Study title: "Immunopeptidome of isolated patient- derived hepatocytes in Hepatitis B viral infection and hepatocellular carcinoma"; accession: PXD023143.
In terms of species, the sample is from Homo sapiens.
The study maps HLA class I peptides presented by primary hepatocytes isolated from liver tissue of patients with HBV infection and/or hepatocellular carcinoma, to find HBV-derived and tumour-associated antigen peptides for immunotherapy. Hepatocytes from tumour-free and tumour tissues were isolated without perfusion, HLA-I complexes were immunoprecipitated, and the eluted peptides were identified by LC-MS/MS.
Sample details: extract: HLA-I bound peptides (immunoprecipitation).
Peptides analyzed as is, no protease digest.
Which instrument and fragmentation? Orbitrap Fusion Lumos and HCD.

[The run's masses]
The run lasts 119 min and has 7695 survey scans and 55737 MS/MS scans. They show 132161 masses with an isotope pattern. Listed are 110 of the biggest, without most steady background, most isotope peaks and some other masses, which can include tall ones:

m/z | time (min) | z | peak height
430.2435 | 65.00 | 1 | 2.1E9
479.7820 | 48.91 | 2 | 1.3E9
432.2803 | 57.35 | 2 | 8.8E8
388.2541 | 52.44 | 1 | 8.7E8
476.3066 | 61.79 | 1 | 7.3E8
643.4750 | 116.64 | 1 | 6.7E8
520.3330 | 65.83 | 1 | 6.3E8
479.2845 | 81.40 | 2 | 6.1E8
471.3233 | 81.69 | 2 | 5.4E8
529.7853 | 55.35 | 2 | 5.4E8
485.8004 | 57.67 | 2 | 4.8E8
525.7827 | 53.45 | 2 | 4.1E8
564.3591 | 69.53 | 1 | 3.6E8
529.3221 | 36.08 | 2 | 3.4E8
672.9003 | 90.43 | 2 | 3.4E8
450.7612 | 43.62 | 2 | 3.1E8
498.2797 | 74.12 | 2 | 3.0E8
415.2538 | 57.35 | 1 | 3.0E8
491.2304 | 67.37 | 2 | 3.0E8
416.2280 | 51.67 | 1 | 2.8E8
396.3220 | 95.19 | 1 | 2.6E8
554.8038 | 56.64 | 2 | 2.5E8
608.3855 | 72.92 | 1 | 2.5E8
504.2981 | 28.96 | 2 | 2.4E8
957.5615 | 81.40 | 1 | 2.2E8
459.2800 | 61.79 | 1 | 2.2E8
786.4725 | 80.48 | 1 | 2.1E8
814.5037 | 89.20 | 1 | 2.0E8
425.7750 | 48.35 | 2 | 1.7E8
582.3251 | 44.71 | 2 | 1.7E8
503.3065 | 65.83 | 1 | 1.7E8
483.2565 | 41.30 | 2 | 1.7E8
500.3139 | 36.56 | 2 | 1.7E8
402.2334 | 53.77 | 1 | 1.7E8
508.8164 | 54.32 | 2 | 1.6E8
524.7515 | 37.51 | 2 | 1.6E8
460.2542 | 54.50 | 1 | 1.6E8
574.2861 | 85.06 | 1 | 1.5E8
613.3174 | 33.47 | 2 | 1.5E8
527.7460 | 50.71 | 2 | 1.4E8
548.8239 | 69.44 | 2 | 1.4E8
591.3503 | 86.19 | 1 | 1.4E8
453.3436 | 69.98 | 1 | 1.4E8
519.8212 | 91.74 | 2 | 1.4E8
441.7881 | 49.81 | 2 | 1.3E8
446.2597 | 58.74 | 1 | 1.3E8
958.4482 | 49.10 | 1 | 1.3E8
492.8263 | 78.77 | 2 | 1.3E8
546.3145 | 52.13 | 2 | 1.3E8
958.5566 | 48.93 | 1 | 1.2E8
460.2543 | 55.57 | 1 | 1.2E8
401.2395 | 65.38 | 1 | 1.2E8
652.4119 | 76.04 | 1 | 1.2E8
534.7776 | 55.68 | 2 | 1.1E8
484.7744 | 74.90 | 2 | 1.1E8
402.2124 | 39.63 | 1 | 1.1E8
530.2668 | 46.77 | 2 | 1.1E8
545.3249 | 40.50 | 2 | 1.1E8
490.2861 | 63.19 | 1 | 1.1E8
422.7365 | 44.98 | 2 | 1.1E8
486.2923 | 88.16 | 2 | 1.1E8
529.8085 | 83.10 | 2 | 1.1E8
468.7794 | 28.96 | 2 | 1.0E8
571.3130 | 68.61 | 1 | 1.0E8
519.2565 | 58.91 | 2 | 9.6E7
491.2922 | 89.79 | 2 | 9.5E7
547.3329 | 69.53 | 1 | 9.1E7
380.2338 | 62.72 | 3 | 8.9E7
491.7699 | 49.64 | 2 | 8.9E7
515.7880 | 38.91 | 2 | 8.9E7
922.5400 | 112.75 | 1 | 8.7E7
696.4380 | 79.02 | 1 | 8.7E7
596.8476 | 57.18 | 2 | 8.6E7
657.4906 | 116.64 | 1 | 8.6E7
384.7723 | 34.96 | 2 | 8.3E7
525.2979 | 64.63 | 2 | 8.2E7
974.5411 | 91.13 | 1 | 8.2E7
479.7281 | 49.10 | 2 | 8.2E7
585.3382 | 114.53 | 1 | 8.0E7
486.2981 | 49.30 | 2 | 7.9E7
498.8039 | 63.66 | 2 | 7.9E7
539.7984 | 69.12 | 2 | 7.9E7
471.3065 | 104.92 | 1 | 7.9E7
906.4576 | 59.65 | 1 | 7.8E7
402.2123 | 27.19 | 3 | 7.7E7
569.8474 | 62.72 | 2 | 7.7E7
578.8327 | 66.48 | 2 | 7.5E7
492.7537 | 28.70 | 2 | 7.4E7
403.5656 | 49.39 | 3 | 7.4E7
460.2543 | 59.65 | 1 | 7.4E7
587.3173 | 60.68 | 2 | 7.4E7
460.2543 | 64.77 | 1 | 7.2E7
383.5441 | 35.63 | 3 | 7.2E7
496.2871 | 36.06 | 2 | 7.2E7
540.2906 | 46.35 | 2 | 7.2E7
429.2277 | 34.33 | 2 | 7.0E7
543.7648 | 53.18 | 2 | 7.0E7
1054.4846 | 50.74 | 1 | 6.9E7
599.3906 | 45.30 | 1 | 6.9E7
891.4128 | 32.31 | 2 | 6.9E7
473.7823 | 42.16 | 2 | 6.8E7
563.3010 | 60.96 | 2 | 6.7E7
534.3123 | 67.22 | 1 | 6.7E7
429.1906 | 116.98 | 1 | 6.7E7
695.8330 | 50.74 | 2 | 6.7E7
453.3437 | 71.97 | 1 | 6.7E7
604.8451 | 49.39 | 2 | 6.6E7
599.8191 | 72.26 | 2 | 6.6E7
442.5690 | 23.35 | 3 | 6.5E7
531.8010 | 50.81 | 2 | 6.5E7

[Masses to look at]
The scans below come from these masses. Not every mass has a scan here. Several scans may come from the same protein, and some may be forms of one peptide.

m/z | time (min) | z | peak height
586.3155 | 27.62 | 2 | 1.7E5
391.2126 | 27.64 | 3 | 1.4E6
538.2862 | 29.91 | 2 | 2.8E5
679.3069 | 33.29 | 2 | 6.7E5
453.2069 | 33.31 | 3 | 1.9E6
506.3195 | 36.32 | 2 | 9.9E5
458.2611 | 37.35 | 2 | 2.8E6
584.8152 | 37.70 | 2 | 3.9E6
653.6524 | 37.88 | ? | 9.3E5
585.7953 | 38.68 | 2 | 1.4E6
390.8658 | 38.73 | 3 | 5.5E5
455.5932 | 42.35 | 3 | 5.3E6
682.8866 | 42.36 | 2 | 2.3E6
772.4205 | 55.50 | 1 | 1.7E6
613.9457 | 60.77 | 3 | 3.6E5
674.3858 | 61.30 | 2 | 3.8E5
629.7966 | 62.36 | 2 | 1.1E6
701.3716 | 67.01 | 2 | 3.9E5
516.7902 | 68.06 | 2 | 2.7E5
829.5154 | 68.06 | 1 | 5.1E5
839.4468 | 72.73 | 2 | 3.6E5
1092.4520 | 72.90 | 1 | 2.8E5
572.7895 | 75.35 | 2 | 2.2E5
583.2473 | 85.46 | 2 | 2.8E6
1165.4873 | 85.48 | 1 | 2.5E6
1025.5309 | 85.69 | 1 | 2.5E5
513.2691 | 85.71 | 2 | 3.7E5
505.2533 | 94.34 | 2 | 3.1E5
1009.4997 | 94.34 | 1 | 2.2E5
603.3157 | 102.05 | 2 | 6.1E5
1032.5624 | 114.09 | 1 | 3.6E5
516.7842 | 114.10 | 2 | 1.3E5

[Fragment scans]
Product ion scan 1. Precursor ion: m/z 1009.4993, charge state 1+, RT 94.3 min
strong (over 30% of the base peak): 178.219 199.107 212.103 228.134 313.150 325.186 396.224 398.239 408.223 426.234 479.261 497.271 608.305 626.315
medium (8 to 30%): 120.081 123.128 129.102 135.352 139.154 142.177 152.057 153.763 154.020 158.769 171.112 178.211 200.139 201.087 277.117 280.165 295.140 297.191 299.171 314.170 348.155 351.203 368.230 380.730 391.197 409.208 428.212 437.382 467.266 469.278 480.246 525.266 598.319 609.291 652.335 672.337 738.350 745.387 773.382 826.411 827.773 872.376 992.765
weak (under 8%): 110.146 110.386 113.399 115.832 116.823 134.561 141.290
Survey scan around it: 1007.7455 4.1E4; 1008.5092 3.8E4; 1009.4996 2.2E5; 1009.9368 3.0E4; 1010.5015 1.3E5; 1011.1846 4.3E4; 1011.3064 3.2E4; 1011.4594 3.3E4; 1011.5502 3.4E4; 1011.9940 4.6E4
Top candidate: TPNLAEFAF
Confidence: confident
From: Alpha-1-antitrypsin (SERPINA1, P01009)
Peak assignments: 325.186 [int(PNL)], 212.103 [int(PN)], 626.315 [b(6)], 313.150 [b(3)], 398.239 [a(4)], 426.234 [b(4)], 199.107 [b(2)], 497.271 [b(5)], 479.261 [b(5)-H2O], 396.224 [int(PNLA)], 228.134 [int(NL)], 608.305 [b(6)-H2O], 408.223 [b(4)-H2O], 773.382 [b(7)], 348.155 [int(AEF)], 609.291 [b(6)-NH3], 525.266 [int(PNLAE)], 299.171 [int(NLA)], 672.337 [int(PNLAEF)], 120.081 [immonium F], 409.208 [b(4)-NH3], 200.139 [int(NL-CO)], 745.387 [a(7)], 171.112 [a(2)], 480.246 [b(5)-NH3], 826.411 [b(8)-H2O], 201.087 [int(AE)], 314.170 [int(LAE)], 598.319 [a(6)], 469.278 [a(5)], 277.117 [int(EF)], 428.212 [int(NLAE)]

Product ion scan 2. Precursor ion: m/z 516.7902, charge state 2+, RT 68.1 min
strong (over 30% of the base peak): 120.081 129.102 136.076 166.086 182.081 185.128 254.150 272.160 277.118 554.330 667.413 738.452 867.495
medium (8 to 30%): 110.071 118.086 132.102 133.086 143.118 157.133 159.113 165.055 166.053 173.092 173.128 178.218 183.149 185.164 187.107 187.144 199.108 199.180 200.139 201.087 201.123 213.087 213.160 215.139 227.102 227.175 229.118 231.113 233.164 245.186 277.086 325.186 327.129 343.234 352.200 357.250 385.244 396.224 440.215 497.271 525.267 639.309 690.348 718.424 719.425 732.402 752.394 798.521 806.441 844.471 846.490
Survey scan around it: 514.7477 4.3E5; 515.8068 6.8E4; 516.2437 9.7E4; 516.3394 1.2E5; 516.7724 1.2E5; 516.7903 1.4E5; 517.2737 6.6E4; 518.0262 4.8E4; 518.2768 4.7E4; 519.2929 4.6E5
Top candidate: KITPNLAEF
Confidence: confident
From: Alpha-1-antitrypsin (SERPINA1, P01009)
Peak assignments: 166.086 [y(1)], 120.081 [immonium F], 277.118 [y(2)-H2O], 867.495 [b(8)], 667.413 [b(6)], 738.452 [b(7)], 554.330 [b(5)], 396.224 [int(PNLA)], 343.234 [b(3)], 525.267 [int(PNLAE)], 325.186 [int(PNL)], 690.348 [y(6)]

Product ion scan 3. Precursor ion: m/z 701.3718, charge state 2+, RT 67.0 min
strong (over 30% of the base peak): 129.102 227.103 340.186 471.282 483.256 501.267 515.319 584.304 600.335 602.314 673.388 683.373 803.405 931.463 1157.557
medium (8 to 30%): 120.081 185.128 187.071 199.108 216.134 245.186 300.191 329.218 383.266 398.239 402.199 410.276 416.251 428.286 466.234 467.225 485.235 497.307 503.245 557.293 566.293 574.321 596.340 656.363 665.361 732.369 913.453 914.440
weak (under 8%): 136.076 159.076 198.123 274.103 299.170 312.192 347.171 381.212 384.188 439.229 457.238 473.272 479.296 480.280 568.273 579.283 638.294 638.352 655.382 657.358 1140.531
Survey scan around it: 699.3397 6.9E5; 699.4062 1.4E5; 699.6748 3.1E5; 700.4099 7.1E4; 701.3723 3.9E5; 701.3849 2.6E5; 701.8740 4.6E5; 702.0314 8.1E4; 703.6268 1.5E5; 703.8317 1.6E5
Top candidate: AGEKAQFAQPEIL
Confidence: fairly confident
From: Enoyl-CoA hydratase, mitochondrial (ECHS1, P30084)
Peak assignments: 931.463 [b(9)], 471.282 [y(4)], 340.186 [int(PEI)], 1157.557 [b(11)], 803.405 [b(8)], 732.369 [b(7)], 245.186 [y(2)], 914.440 [b(9)-NH3], 913.453 [b(9)-H2O], 466.234 [b(9)^2+], 120.081 [immonium F], 457.238 [b(5)], 1140.531 [b(11)-NH3], 347.171 [int(AQF)], 568.273 [b(6)-NH3], 579.283 [b(11)^2+], 439.229 [b(5)-H2O]

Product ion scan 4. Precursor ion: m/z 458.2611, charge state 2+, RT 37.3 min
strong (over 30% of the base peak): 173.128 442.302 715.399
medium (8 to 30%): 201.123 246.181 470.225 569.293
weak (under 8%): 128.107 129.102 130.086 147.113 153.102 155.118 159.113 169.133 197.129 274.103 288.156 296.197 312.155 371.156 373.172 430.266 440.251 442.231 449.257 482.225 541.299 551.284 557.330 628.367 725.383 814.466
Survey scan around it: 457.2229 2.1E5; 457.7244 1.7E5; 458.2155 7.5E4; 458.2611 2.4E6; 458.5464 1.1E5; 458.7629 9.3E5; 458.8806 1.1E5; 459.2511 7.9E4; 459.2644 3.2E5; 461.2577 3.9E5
Top candidate: TVSADPVVK
Confidence: confident
From: WASH complex subunit 4 (WASHC4, Q2M389)
Peak assignments: 173.128 [a(2)], 715.399 [y(7)], 442.302 [y(4)], 201.123 [b(2)], 246.181 [y(2)], 129.102 [y(1)-H2O], 628.367 [y(6)], 557.330 [y(5)], 296.197 [int(PVV)], 371.156 [int(SADP)], 197.129 [int(PV)], 147.113 [y(1)], 169.133 [int(PV-CO)], 814.466 [y(8)], 274.103 [int(SAD)], 312.155 [int(DPV)], 130.086 [y(1)-NH3], 288.156 [b(3)], 373.172 [int(VSAD)], 449.257 [p-H2O^2+]

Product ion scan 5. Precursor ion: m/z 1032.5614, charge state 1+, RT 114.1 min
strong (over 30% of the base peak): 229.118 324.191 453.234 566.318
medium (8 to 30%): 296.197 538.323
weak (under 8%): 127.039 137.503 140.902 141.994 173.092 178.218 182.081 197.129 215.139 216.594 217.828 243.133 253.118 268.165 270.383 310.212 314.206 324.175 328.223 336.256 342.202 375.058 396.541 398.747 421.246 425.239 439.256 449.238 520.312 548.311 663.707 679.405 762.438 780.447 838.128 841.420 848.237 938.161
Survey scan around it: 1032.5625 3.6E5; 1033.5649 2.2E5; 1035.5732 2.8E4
Top candidate: (-17.03)-QIVEILTAY
Confidence: confident
From: MICOS complex subunit MIC60 (IMMT, Q16891)
Peak assignments: 453.234 [b(4)], 324.191 [b(3)], 229.118 [int(VE)], 566.318 [b(5)], 296.197 [a(3)], 538.323 [a(5)], 197.129 [a(2)], 215.139 [int(LT)], 310.212 [int(ILT-H2O)], 425.239 [a(4)], 342.202 [int(IVE)], 762.438 [b(7)-H2O], 243.133 [int(EI)], 548.311 [b(5)-H2O], 780.447 [b(7)], 173.092 [int(TA)], 328.223 [int(ILT)], 449.238 [y(4)-H2O], 182.081 [y(1)], 253.118 [y(2)], 679.405 [b(6)]

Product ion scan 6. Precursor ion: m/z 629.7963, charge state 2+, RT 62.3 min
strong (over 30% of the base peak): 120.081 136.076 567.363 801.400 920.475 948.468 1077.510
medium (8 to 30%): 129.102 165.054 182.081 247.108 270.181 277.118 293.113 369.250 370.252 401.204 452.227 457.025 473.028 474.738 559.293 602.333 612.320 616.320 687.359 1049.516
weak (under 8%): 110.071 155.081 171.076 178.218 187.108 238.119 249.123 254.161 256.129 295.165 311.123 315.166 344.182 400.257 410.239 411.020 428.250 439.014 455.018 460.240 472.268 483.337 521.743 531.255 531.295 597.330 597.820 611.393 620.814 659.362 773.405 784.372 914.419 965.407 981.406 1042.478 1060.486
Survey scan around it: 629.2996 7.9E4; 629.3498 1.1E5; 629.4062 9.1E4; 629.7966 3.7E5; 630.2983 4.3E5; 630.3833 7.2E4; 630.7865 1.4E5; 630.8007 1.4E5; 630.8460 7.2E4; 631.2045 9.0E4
Top candidate: RPFASGANFEY
Confidence: confident
From: Enoyl-CoA hydratase, mitochondrial (ECHS1, P30084)
Peak assignments: 801.400 [b(8)], 120.081 [immonium F], 948.468 [b(9)], 1077.510 [b(10)], 920.475 [a(9)], 136.076 [immonium Y], 182.081 [y(1)], 293.113 [y(2)-H2O], 687.359 [b(7)], 474.738 [b(9)^2+], 1049.516 [a(10)], 277.118 [int(FE)], 401.204 [b(8)^2+], 559.293 [b(5)], 616.320 [b(6)], 249.123 [int(FE-CO)], 472.268 [b(4)], 773.405 [a(8)], 1060.486 [b(10)-NH3], 659.362 [a(7)], 784.372 [b(8)-NH3], 254.161 [b(2)], 311.123 [y(2)], 344.182 [b(7)^2+], 531.255 [int(PFASGA)]

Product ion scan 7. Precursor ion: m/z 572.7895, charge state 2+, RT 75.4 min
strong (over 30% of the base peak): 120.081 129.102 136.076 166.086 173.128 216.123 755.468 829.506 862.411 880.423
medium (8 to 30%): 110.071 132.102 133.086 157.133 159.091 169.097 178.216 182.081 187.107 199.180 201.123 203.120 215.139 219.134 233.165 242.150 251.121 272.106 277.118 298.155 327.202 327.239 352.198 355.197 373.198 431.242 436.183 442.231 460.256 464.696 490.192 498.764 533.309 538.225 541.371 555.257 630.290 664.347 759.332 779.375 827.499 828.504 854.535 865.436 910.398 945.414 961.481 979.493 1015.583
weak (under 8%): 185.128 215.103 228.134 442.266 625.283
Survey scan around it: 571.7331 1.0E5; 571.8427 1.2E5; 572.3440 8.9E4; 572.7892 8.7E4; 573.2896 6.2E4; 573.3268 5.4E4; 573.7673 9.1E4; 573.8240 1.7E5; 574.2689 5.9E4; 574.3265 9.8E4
Top candidate: KQYIMDTVF
Confidence: confident
From: TLR adapter interacting with SLC15A4 on the lysosome (TASL, Q9HAI6)
Peak assignments: 120.081 [immonium F], 166.086 [y(1)], 862.411 [b(7)-H2O], 880.423 [b(7)], 136.076 [immonium Y], 664.347 [b(5)], 979.493 [b(8)], 533.309 [b(4)], 779.375 [b(6)], 961.481 [b(8)-H2O]

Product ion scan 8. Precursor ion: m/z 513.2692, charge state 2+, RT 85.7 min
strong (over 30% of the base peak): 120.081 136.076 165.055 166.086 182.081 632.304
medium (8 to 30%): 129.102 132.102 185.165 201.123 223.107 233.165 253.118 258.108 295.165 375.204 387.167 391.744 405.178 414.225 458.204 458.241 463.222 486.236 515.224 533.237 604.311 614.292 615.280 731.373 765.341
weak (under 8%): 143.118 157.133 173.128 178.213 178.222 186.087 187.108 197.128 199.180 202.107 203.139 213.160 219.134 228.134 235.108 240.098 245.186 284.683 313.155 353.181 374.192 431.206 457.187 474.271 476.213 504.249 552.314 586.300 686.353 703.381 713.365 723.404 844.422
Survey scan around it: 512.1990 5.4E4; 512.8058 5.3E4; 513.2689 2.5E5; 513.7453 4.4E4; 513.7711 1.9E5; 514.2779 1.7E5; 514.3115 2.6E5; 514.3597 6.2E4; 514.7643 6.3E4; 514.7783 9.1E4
Top candidate: EQFAGVVLY
Confidence: confident
From: Vitamin K-dependent protein S (PROS1, P07225)
Peak assignments: 182.081 [y(1)], 136.076 [immonium Y], 120.081 [immonium F], 632.304 [b(6)], 295.165 [y(2)], 515.224 [b(5)-H2O], 387.167 [b(3)-H2O], 614.292 [b(6)-H2O], 731.373 [b(7)], 258.108 [b(2)], 604.311 [a(6)], 458.204 [b(4)-H2O], 375.204 [int(FAGV)], 615.280 [b(6)-NH3], 185.165 [int(VL-CO)], 533.237 [b(5)], 405.178 [b(3)], 213.160 [int(VL)], 713.365 [b(7)-H2O], 240.098 [b(2)-H2O], 476.213 [b(4)], 228.134 [int(AGV)], 703.381 [a(7)]

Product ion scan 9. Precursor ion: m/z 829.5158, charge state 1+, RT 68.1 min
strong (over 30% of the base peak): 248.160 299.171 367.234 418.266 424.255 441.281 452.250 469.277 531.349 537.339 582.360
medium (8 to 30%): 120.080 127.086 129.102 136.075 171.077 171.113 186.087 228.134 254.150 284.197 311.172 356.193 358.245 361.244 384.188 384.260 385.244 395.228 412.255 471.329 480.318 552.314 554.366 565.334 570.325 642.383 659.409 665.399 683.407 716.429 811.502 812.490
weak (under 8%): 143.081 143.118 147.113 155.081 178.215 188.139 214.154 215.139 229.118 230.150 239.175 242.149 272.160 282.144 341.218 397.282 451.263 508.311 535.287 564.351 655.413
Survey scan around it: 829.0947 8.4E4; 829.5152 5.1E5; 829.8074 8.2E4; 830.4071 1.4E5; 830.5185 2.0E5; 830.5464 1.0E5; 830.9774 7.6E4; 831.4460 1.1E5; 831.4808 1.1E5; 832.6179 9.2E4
Top candidate: LGQLGITK
Confidence: confident
From: Alpha-1-antitrypsin (SERPINA1, P01009)
Peak assignments: 299.171 [b(3)], 418.266 [y(4)], 469.277 [b(5)], 452.250 [b(5)-NH3], 531.349 [y(5)], 248.160 [y(2)], 441.281 [a(5)], 582.360 [b(6)], 554.366 [a(6)], 129.102 [y(1)-H2O], 811.502 [p-H2O], 284.197 [int(LGI)], 361.244 [y(3)], 356.193 [int(GQLG)], 412.255 [b(4)], 565.334 [b(6)-NH3], 716.429 [y(7)], 395.228 [b(4)-NH3], 683.407 [b(7)], 659.409 [y(6)], 171.113 [b(2)], 186.087 [int(GQ)], 384.260 [a(4)], 812.490 [p-NH3], 665.399 [b(7)-H2O], 642.383 [y(6)-NH3], 385.244 [int(LGIT)], 254.150 [int(GIT-H2O)], 215.139 [int(IT)], 564.351 [b(6)-H2O], 230.150 [y(2)-H2O], 272.160 [int(GIT)], 147.113 [y(1)], 143.118 [a(2)], 655.413 [a(7)], 214.154 [int(QL-CO)], 451.263 [b(5)-H2O], 242.149 [int(QL)]

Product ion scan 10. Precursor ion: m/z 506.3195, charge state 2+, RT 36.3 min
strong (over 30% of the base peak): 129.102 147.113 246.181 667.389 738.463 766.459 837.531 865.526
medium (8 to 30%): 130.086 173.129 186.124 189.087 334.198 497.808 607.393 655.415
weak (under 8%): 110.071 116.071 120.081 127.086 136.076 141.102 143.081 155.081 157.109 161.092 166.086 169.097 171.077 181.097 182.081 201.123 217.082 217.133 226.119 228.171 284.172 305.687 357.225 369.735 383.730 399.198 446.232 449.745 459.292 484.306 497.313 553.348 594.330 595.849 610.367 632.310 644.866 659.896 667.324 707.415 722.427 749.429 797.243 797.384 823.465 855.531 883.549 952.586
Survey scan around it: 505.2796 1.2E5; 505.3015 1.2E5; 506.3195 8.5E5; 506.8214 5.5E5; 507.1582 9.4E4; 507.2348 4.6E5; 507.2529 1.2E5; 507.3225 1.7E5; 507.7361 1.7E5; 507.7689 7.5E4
Top candidate: RTVPVGGVVK
Confidence: confident
From: Ribosome biogenesis protein BOP1 (BOP1, Q14137)
Peak assignments: 766.459 [b(8)], 667.389 [b(7)], 865.526 [b(9)], 147.113 [y(1)], 738.463 [a(8)], 837.531 [a(9)], 129.102 [y(1)-H2O], 246.181 [y(2)], 130.086 [y(1)-NH3], 334.198 [b(7)^2+], 497.808 [p-NH3^2+], 173.129 [int(TV-CO)], 655.415 [y(7)], 553.348 [b(5)], 497.313 [p-H2O^2+], 357.225 [b(3)], 305.687 [b(6)^2+], 228.171 [y(2)-H2O], 383.730 [b(8)^2+], 459.292 [y(5)], 855.531 [y(9)], 610.367 [b(6)], 749.429 [b(8)-NH3], 201.123 [int(TV)]

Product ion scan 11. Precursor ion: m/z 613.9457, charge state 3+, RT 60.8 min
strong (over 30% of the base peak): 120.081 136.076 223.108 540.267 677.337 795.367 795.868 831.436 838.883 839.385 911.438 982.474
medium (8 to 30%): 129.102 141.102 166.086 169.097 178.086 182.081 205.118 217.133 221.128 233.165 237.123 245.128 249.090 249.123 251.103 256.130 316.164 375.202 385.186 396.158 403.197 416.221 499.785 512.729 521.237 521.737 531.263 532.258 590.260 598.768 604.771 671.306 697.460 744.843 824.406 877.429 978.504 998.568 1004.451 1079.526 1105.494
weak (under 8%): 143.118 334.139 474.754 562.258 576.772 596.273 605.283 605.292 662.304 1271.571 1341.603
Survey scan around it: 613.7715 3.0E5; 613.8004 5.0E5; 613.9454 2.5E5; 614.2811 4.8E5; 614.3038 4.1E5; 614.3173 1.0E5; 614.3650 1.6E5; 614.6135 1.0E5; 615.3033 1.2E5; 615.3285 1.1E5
Top candidate: YSTFATDDRKEGMTAF
Confidence: fairly confident
From: Enoyl-CoA hydratase, mitochondrial (ECHS1, P30084)
Peak assignments: 136.076 [immonium Y], 120.081 [immonium F], 839.385 [y(15)^2+ isotope], 795.868 [y(14)^2+ isotope], 838.883 [y(15)^2+], 223.108 [a(2)], 795.367 [y(14)^2+], 744.843 [y(13)^2+], 671.306 [b(6)], 166.086 [y(1)], 251.103 [b(2)], 237.123 [y(2)], 1341.603 [y(12)], 662.304 [y(12)-H2O^2+], 334.139 [b(3)-H2O]

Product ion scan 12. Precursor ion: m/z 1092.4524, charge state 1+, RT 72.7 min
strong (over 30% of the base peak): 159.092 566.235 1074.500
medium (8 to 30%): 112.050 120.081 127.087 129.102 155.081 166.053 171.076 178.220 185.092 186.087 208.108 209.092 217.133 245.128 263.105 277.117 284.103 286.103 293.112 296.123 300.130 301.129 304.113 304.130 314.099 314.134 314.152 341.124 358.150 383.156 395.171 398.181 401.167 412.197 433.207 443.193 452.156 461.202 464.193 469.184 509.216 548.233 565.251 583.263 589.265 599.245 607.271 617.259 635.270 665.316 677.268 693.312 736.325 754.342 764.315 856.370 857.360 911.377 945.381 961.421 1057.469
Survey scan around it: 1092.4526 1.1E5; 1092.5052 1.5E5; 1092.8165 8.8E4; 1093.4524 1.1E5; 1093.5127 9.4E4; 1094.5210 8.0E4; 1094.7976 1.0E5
Top candidate: FPSESSFEY
Confidence: confident
From: TLR adapter interacting with SLC15A4 on the lysosome (TASL, Q9HAI6)
Peak assignments: 461.202 [b(4)], 217.133 [a(2)], 120.081 [immonium F], 617.259 [b(6)-H2O], 443.193 [b(4)-H2O], 245.128 [b(2)], 607.271 [a(6)], 293.112 [y(2)-H2O], 433.207 [a(4)], 548.233 [b(5)], 945.381 [y(8)], 911.377 [b(8)], 635.270 [b(6)]

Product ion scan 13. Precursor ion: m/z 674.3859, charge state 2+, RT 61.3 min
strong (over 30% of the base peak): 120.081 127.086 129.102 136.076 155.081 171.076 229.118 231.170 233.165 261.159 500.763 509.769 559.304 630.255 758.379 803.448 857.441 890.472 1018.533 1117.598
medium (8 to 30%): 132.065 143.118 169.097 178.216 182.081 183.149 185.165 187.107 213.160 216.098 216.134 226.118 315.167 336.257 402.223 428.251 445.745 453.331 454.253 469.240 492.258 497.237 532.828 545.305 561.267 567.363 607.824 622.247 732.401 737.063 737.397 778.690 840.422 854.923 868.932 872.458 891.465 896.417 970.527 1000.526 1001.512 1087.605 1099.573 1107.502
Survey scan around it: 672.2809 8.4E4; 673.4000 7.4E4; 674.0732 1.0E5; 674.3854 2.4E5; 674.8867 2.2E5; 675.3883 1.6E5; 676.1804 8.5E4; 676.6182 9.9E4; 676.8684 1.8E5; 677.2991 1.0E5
Top candidate: FLSKQQASQVLV
Confidence: confident
From: Vitamin K-dependent protein S (PROS1, P07225)
Peak assignments: 1018.533 [b(9)], 233.165 [a(2)], 120.081 [immonium F], 509.769 [b(9)^2+], 231.170 [y(2)], 1117.598 [b(10)], 500.763 [b(9)-H2O^2+], 261.159 [b(2)], 803.448 [b(7)], 559.304 [b(10)^2+], 890.472 [b(8)], 213.160 [y(2)-H2O], 732.401 [b(6)], 1087.605 [y(10)], 872.458 [b(8)-H2O], 315.167 [int(SQV)], 1001.512 [b(9)-NH3], 445.745 [b(8)^2+], 216.098 [int(SQ)], 402.223 [b(7)^2+], 216.134 [int(SK)], 428.251 [int(SQVL)], 1000.526 [b(9)-H2O]

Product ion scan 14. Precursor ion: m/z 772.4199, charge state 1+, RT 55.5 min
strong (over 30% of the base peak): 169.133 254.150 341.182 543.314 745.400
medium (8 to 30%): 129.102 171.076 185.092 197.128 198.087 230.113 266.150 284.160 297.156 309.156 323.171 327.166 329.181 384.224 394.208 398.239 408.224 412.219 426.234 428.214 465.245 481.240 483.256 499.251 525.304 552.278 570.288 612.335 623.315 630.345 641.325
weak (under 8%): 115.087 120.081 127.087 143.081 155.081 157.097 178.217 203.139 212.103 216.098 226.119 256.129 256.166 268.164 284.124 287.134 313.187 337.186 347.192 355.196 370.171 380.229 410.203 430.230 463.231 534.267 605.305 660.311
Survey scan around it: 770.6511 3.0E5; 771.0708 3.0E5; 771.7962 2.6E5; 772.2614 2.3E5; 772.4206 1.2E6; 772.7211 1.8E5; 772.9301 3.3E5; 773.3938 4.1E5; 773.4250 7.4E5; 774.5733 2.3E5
Top candidate: AASPVGSAL
Confidence: confident
From: Monocarboxylate transporter 11 (SLC16A11, Q8NCK7)
Peak assignments: 543.314 [y(6)], 341.182 [int(SPVG)], 254.150 [int(PVG)], 284.160 [int(SPV)], 630.345 [y(7)], 412.219 [int(PVGSA)], 552.278 [b(7)-H2O], 623.315 [b(8)-H2O], 426.234 [b(5)], 570.288 [b(7)], 525.304 [y(6)-H2O], 483.256 [b(6)], 465.245 [b(6)-H2O], 309.156 [b(4)-H2O], 612.335 [y(7)-H2O], 266.150 [int(SPV-H2O)], 230.113 [b(3)], 408.224 [b(5)-H2O], 398.239 [a(5)], 641.325 [b(8)], 329.181 [y(4)-H2O], 327.166 [b(4)], 198.087 [int(GSA-H2O)], 355.196 [int(ASPV)], 347.192 [y(4)], 115.087 [a(2)], 143.081 [b(2)], 216.098 [int(GSA)], 203.139 [y(2)], 256.129 [int(ASP)]

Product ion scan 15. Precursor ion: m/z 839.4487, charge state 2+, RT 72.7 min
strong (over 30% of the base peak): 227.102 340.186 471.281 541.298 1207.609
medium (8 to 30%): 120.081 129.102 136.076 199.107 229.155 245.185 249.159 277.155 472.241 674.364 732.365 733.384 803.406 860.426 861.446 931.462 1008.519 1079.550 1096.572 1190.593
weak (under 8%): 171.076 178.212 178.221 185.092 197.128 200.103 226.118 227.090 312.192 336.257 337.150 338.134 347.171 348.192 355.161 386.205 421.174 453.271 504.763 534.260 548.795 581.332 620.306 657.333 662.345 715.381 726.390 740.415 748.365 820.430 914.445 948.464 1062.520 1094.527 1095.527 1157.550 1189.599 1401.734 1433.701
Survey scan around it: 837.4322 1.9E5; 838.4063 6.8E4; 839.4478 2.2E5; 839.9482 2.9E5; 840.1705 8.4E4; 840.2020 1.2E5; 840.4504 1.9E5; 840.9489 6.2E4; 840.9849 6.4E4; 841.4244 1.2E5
Relative to scan 3, this peptide measures about 276.15 Da heavier. The peaks in common include scan 3's y(2) and y(4). Moved by the same mass: scan 3's b(5) to 733.384 (b(7) here), b(7) to 1008.519 (b(9) here), b(8) to 1079.550 (b(10) here), b(9) to 1207.609 (b(11) here), b(11) to 1433.701 (b(13) here).
Top candidate: IYAGEKAQFAQPEIL
Confidence: confident
From: Enoyl-CoA hydratase, mitochondrial (ECHS1, P30084)
Peak assignments: 227.102 [int(PE)], 471.281 [y(4)], 1207.609 [b(11)], 340.186 [int(PEI)], 249.159 [a(2)], 1079.550 [b(10)], 1008.519 [b(9)], 245.185 [y(2)], 136.076 [immonium Y], 199.107 [int(PE-CO)], 277.155 [b(2)], 861.446 [b(8)], 1190.593 [b(11)-NH3], 120.081 [immonium F], 733.384 [b(7)], 1189.599 [b(11)-H2O], 347.171 [int(AQF)], 1433.701 [b(13)], 226.118 [int(QP)], 581.332 [y(5)-H2O], 453.271 [y(4)-H2O], 534.260 [b(5)], 200.103 [int(AQ)], 715.381 [b(7)-H2O], 504.763 [b(9)^2+], 421.174 [int(YAGE)], 657.333 [y(12)-NH3^2+], 1401.734 [y(13)], 355.161 [int(QPE)], 1062.520 [b(10)-NH3], 337.150 [int(QPE-H2O)], 348.192 [b(3)], 662.345 [b(6)], 386.205 [int(AGEK)]

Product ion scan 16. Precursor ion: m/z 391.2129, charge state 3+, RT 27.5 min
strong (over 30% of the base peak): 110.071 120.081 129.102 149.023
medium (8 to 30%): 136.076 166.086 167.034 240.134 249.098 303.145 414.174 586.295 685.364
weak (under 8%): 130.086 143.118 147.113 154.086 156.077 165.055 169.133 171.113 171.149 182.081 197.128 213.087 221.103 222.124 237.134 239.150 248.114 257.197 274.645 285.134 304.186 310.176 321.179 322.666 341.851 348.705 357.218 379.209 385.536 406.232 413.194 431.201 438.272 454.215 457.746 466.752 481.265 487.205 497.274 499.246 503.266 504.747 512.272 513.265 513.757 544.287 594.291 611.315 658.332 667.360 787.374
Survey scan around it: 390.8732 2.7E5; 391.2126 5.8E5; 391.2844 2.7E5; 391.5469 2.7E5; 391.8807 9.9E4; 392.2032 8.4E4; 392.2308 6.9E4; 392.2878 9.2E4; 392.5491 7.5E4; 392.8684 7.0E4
Top candidate: KQKENIQHF
Confidence: confident
From: Serine/threonine-protein kinase TAO1 (TAOK1, Q7L7X3)
Peak assignments: 120.081 [b(2)-H2O^2+], 110.071 [immonium H], 303.145 [y(2)], 240.134 [b(2)-NH3], 166.086 [y(1)], 414.174 [y(3)-NH3], 413.194 [y(3)-H2O], 239.150 [b(2)-H2O], 611.315 [b(5)-NH3], 787.374 [y(6)], 513.265 [y(8)-H2O^2+], 513.757 [y(8)-NH3^2+], 385.536 [p-NH3^3+], 431.201 [y(3)], 544.287 [y(4)], 497.274 [b(4)-NH3], 379.209 [int(IQH)], 658.332 [y(5)], 285.134 [y(2)-H2O]

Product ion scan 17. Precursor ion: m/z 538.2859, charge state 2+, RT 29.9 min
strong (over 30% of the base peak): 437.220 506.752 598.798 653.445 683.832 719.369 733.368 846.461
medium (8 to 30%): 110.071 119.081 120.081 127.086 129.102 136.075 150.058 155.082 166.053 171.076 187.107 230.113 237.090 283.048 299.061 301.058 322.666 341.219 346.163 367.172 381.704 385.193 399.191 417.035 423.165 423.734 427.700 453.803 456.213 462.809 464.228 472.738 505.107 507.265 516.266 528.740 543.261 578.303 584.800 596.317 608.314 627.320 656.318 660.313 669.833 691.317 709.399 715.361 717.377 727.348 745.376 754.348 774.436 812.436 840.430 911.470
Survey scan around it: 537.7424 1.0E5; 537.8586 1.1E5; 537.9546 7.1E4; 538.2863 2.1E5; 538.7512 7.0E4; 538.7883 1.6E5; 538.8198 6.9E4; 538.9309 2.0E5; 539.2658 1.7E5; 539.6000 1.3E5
Top candidate: TQHLQHQAL
Confidence: confident
From: WASH complex subunit 4 (WASHC4, Q2M389)
Peak assignments: 437.220 [b(7)^2+], 846.461 [y(7)], 472.738 [b(8)^2+], 745.376 [b(6)], 230.113 [b(2)], 423.734 [y(7)^2+], 367.172 [b(3)], 110.071 [immonium H], 596.317 [y(5)], 608.314 [b(5)], 709.399 [y(6)], 717.377 [a(6)], 464.228 [b(8)-NH3^2+], 516.266 [int(HLQH)], 507.265 [int(QHLQ)]

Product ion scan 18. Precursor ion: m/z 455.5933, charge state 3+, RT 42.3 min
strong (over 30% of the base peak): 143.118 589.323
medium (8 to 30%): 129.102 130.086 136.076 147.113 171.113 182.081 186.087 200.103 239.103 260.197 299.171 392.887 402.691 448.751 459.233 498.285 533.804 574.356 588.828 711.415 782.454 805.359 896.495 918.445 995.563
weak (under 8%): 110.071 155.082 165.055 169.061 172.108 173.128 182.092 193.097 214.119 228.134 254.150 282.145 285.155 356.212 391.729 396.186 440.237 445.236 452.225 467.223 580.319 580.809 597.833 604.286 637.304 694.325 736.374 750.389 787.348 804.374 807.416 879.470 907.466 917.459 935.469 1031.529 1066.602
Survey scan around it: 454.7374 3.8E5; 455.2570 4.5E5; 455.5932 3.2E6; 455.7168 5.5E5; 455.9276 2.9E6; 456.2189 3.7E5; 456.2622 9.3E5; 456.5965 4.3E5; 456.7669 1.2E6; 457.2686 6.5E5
Top candidate: AVQAVNAHSNILK
Confidence: confident
From: MICOS complex subunit MIC60 (IMMT, Q16891)
Peak assignments: 143.118 [a(2)], 589.323 [y(11)-NH3^2+], 896.495 [y(8)], 171.113 [b(2)], 588.828 [y(11)-H2O^2+], 147.113 [y(1)], 711.415 [y(6)], 448.751 [y(8)^2+], 574.356 [y(5)], 533.804 [y(10)^2+], 129.102 [y(1)-H2O], 260.197 [y(2)], 995.563 [y(9)], 782.454 [y(7)], 299.171 [b(3)], 498.285 [y(9)^2+], 130.086 [y(1)-NH3], 186.087 [int(NA)], 200.103 [int(QA)], 172.108 [int(QA-CO)], 597.833 [y(11)^2+], 285.155 [int(AVN)], 356.212 [y(6)^2+], 391.729 [y(7)^2+], 282.145 [b(3)-NH3], 228.134 [int(VQ)], 1066.602 [y(10)], 214.119 [int(VN)], 110.071 [immonium H], 440.237 [y(8)-NH3^2+], 452.225 [int(HSNI)], 879.470 [y(8)-NH3]

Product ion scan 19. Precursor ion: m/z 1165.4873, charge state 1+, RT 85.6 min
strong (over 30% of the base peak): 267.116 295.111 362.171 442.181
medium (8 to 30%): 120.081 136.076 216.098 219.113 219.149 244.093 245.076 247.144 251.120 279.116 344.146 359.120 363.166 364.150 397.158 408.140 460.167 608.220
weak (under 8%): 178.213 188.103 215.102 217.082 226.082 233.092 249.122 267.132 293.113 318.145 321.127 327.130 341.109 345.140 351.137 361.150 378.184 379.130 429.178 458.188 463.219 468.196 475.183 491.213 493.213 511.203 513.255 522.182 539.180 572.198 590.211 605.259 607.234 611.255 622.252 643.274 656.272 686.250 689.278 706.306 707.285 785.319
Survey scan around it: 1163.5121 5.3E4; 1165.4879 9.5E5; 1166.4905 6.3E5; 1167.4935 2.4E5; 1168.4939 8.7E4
Top candidate: YMFVDENTF
Confidence: confident
From: Retrotransposon Gag-like protein 8A (RTL8A, Q9BWD3) (or a close relative)
Peak assignments: 295.111 [b(2)], 267.116 [a(2)], 442.181 [b(3)], 362.171 [int(FVD)], 219.149 [int(FV-CO)], 120.081 [immonium F], 245.076 [int(DE)], 359.120 [int(DEN)], 279.116 [int(MF)], 136.076 [immonium Y], 216.098 [int(NT)], 363.166 [y(3)-H2O], 247.144 [int(FV)], 460.167 [int(DENT)], 608.220 [y(5)-NH3], 244.093 [int(EN)], 251.120 [int(MF-CO)], 344.146 [int(VDE)], 249.122 [y(2)-H2O], 493.213 [int(MFVD)], 656.272 [b(5)], 217.082 [int(DE-CO)], 607.234 [y(5)-H2O], 491.213 [int(FVDE)], 215.102 [int(VD)], 706.306 [y(6)-H2O], 378.184 [int(MFV)], 458.188 [int(VDEN)], 327.130 [int(ENT-H2O)], 188.103 [int(NT-CO)], 707.285 [y(6)-NH3], 345.140 [int(ENT)], 267.132 [y(2)], 226.082 [int(EN-H2O)], 785.319 [b(6)], 341.109 [int(DEN-H2O)]

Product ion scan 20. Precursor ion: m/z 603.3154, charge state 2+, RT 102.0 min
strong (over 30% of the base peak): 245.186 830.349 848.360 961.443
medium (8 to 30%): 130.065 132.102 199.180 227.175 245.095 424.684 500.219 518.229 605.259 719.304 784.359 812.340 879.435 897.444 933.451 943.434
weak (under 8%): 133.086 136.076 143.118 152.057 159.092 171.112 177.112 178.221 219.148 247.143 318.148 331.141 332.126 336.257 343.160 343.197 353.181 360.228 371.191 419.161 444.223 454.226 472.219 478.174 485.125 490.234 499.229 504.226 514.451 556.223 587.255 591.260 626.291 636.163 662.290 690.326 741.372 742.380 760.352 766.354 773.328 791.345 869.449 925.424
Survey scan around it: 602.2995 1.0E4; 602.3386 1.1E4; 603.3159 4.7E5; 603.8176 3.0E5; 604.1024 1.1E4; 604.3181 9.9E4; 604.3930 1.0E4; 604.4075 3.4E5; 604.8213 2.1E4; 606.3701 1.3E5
Top candidate: M(+15.99)PSSVSWGILL
Confidence: confident
From: Alpha-1-antitrypsin (SERPINA1, P01009)
Peak assignments: 245.186 [y(2)], 848.360 [b(8)], 961.443 [b(9)], 830.349 [b(8)-H2O], 943.434 [b(9)-H2O], 500.219 [b(5)-H2O], 605.259 [b(6)], 132.102 [y(1)], 784.359 [b(8)-CH4SO], 897.444 [b(9)-CH4SO], 518.229 [b(5)], 245.095 [b(2)], 933.451 [a(9)], 227.175 [y(2)-H2O], 773.328 [b(7)-H2O], 143.118 [int(GI-CO)], 791.345 [b(7)], 159.092 [immonium W], 419.161 [b(4)], 371.191 [int(PSSV)], 332.126 [b(3)], 490.234 [a(5)], 331.141 [int(SWG)], 444.223 [int(SWGI)], 171.112 [int(GI)], 454.226 [b(5)-CH4SO]

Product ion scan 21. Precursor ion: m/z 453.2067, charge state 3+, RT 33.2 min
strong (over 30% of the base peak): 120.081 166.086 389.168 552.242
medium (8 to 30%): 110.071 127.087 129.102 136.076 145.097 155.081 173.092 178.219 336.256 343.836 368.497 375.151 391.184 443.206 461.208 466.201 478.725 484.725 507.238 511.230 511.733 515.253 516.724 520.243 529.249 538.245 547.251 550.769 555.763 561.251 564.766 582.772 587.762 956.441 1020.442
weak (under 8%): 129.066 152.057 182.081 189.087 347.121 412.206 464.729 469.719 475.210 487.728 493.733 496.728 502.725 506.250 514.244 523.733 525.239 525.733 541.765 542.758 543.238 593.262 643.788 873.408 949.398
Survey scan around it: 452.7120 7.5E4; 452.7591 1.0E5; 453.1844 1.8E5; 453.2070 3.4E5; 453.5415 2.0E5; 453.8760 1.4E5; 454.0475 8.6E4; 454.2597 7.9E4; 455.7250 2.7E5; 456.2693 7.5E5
Top candidate: ATDDRKEGM(+15.99)TAF
Confidence: confident
From: Enoyl-CoA hydratase, mitochondrial (ECHS1, P30084)
Peak assignments: 166.086 [y(1)], 120.081 [immonium F], 552.242 [b(10)-H2O^2+], 145.097 [a(2)], 173.092 [b(2)], 1020.442 [b(9)], 561.251 [b(10)^2+], 155.081 [b(2)-H2O], 956.441 [b(9)-CH4SO], 587.762 [b(11)-H2O^2+], 391.184 [y(7)-H2O^2+], 469.719 [y(8)-NH3^2+], 643.788 [y(11)^2+], 593.262 [y(10)^2+], 873.408 [b(8)]

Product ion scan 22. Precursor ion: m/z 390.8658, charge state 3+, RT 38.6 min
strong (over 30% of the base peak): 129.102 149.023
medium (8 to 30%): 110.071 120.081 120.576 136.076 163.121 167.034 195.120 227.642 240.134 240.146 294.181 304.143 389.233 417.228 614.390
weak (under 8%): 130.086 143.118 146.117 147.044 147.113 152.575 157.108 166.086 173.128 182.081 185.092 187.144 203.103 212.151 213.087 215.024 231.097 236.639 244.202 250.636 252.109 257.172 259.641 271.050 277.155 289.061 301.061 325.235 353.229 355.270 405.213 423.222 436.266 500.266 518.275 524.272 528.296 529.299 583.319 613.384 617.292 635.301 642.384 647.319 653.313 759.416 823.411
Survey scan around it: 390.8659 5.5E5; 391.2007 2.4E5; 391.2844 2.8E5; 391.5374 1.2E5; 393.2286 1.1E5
Top candidate: RM(+15.99)ITETEKF
Confidence: confident
From: FH1/FH2 domain-containing protein 1 (FHOD1, Q9Y613)
Peak assignments: 304.143 [b(2)], 120.081 [immonium F], 294.181 [y(2)], 389.233 [a(3)], 417.228 [b(3)], 240.146 [b(2)-CH4SO], 524.272 [y(4)], 259.641 [b(4)^2+], 500.266 [b(4)-H2O], 250.636 [b(4)-H2O^2+], 518.275 [b(4)], 635.301 [y(5)-H2O], 277.155 [y(2)-NH3], 423.222 [y(3)], 353.229 [b(3)-CH4SO], 653.313 [y(5)], 405.213 [y(3)-H2O], 166.086 [y(1)], 647.319 [b(5)], 152.575 [b(2)^2+], 583.319 [b(5)-CH4SO]

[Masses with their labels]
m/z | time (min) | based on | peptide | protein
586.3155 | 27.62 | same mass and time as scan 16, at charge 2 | KQKENIQHF | TAOK1
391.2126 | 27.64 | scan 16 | KQKENIQHF | TAOK1
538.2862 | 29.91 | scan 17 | TQHLQHQAL | WASHC4
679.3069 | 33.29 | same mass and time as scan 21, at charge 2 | ATDDRKEGM(+15.99)TAF | ECHS1
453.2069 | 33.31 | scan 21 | ATDDRKEGM(+15.99)TAF | ECHS1
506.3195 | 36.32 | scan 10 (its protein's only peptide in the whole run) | RTVPVGGVVK | BOP1 (rests on one peptide)
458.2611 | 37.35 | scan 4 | TVSADPVVK | WASHC4
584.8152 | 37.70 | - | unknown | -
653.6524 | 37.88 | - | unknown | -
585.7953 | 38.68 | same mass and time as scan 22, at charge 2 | RM(+15.99)ITETEKF | FHOD1
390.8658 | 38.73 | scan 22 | RM(+15.99)ITETEKF | FHOD1
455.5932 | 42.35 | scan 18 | AVQAVNAHSNILK | IMMT
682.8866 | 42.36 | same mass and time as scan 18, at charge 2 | AVQAVNAHSNILK | IMMT
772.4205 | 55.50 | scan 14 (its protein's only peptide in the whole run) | AASPVGSAL | SLC16A11 (rests on one peptide)
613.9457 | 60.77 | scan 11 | YSTFATDDRKEGMTAF | ECHS1
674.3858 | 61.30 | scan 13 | FLSKQQASQVLV | PROS1
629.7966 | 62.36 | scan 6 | RPFASGANFEY | ECHS1
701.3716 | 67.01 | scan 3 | AGEKAQFAQPEIL | ECHS1
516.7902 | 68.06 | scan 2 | KITPNLAEF | SERPINA1
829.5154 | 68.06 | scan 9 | LGQLGITK | SERPINA1
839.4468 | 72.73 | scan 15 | IYAGEKAQFAQPEIL | ECHS1
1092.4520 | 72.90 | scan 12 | FPSESSFEY | TASL
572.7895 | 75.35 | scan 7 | KQYIMDTVF | TASL
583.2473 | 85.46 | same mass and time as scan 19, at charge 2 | YMFVDENTF | RTL8A (or a close relative)
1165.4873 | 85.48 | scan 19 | YMFVDENTF | RTL8A (or a close relative)
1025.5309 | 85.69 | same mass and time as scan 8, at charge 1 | EQFAGVVLY | PROS1
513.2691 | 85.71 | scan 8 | EQFAGVVLY | PROS1
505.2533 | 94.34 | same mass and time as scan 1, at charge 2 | TPNLAEFAF | SERPINA1
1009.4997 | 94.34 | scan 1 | TPNLAEFAF | SERPINA1
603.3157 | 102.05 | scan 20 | M(+15.99)PSSVSWGILL | SERPINA1
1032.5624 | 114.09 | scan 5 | (-17.03)-QIVEILTAY | IMMT
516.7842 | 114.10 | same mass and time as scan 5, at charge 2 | (-17.03)-QIVEILTAY | IMMT

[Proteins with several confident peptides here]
- Scans 1, 2, 9 and 20: 4 peptides of Alpha-1-antitrypsin (SERPINA1, P01009). These scans cover residues 1-11, 49-59 and 327-334 of its 418 residues.
- Scans 3, 6, 11, 15 and 21: 5 peptides of Enoyl-CoA hydratase, mitochondrial (ECHS1, P30084). These scans cover residues 25-35, 152-166 and 264-279 of its 290 residues.
- Scans 4 and 17: 2 peptides of WASH complex subunit 4 (WASHC4, Q2M389). These scans cover residues 505-513 and 1165-1173 of its 1173 residues.
- Scans 5 and 18: 2 peptides of MICOS complex subunit MIC60 (IMMT, Q16891). These scans cover residues 245-257 and 736-744 of its 758 residues.
- Scans 7 and 12: 2 peptides of TLR adapter interacting with SLC15A4 on the lysosome (TASL, Q9HAI6). These scans cover residues 144-152 and 223-231 of its 301 residues.
- Scans 8 and 13: 2 peptides of Vitamin K-dependent protein S (PROS1, P07225). These scans cover residues 26-37 and 304-312 of its 676 residues.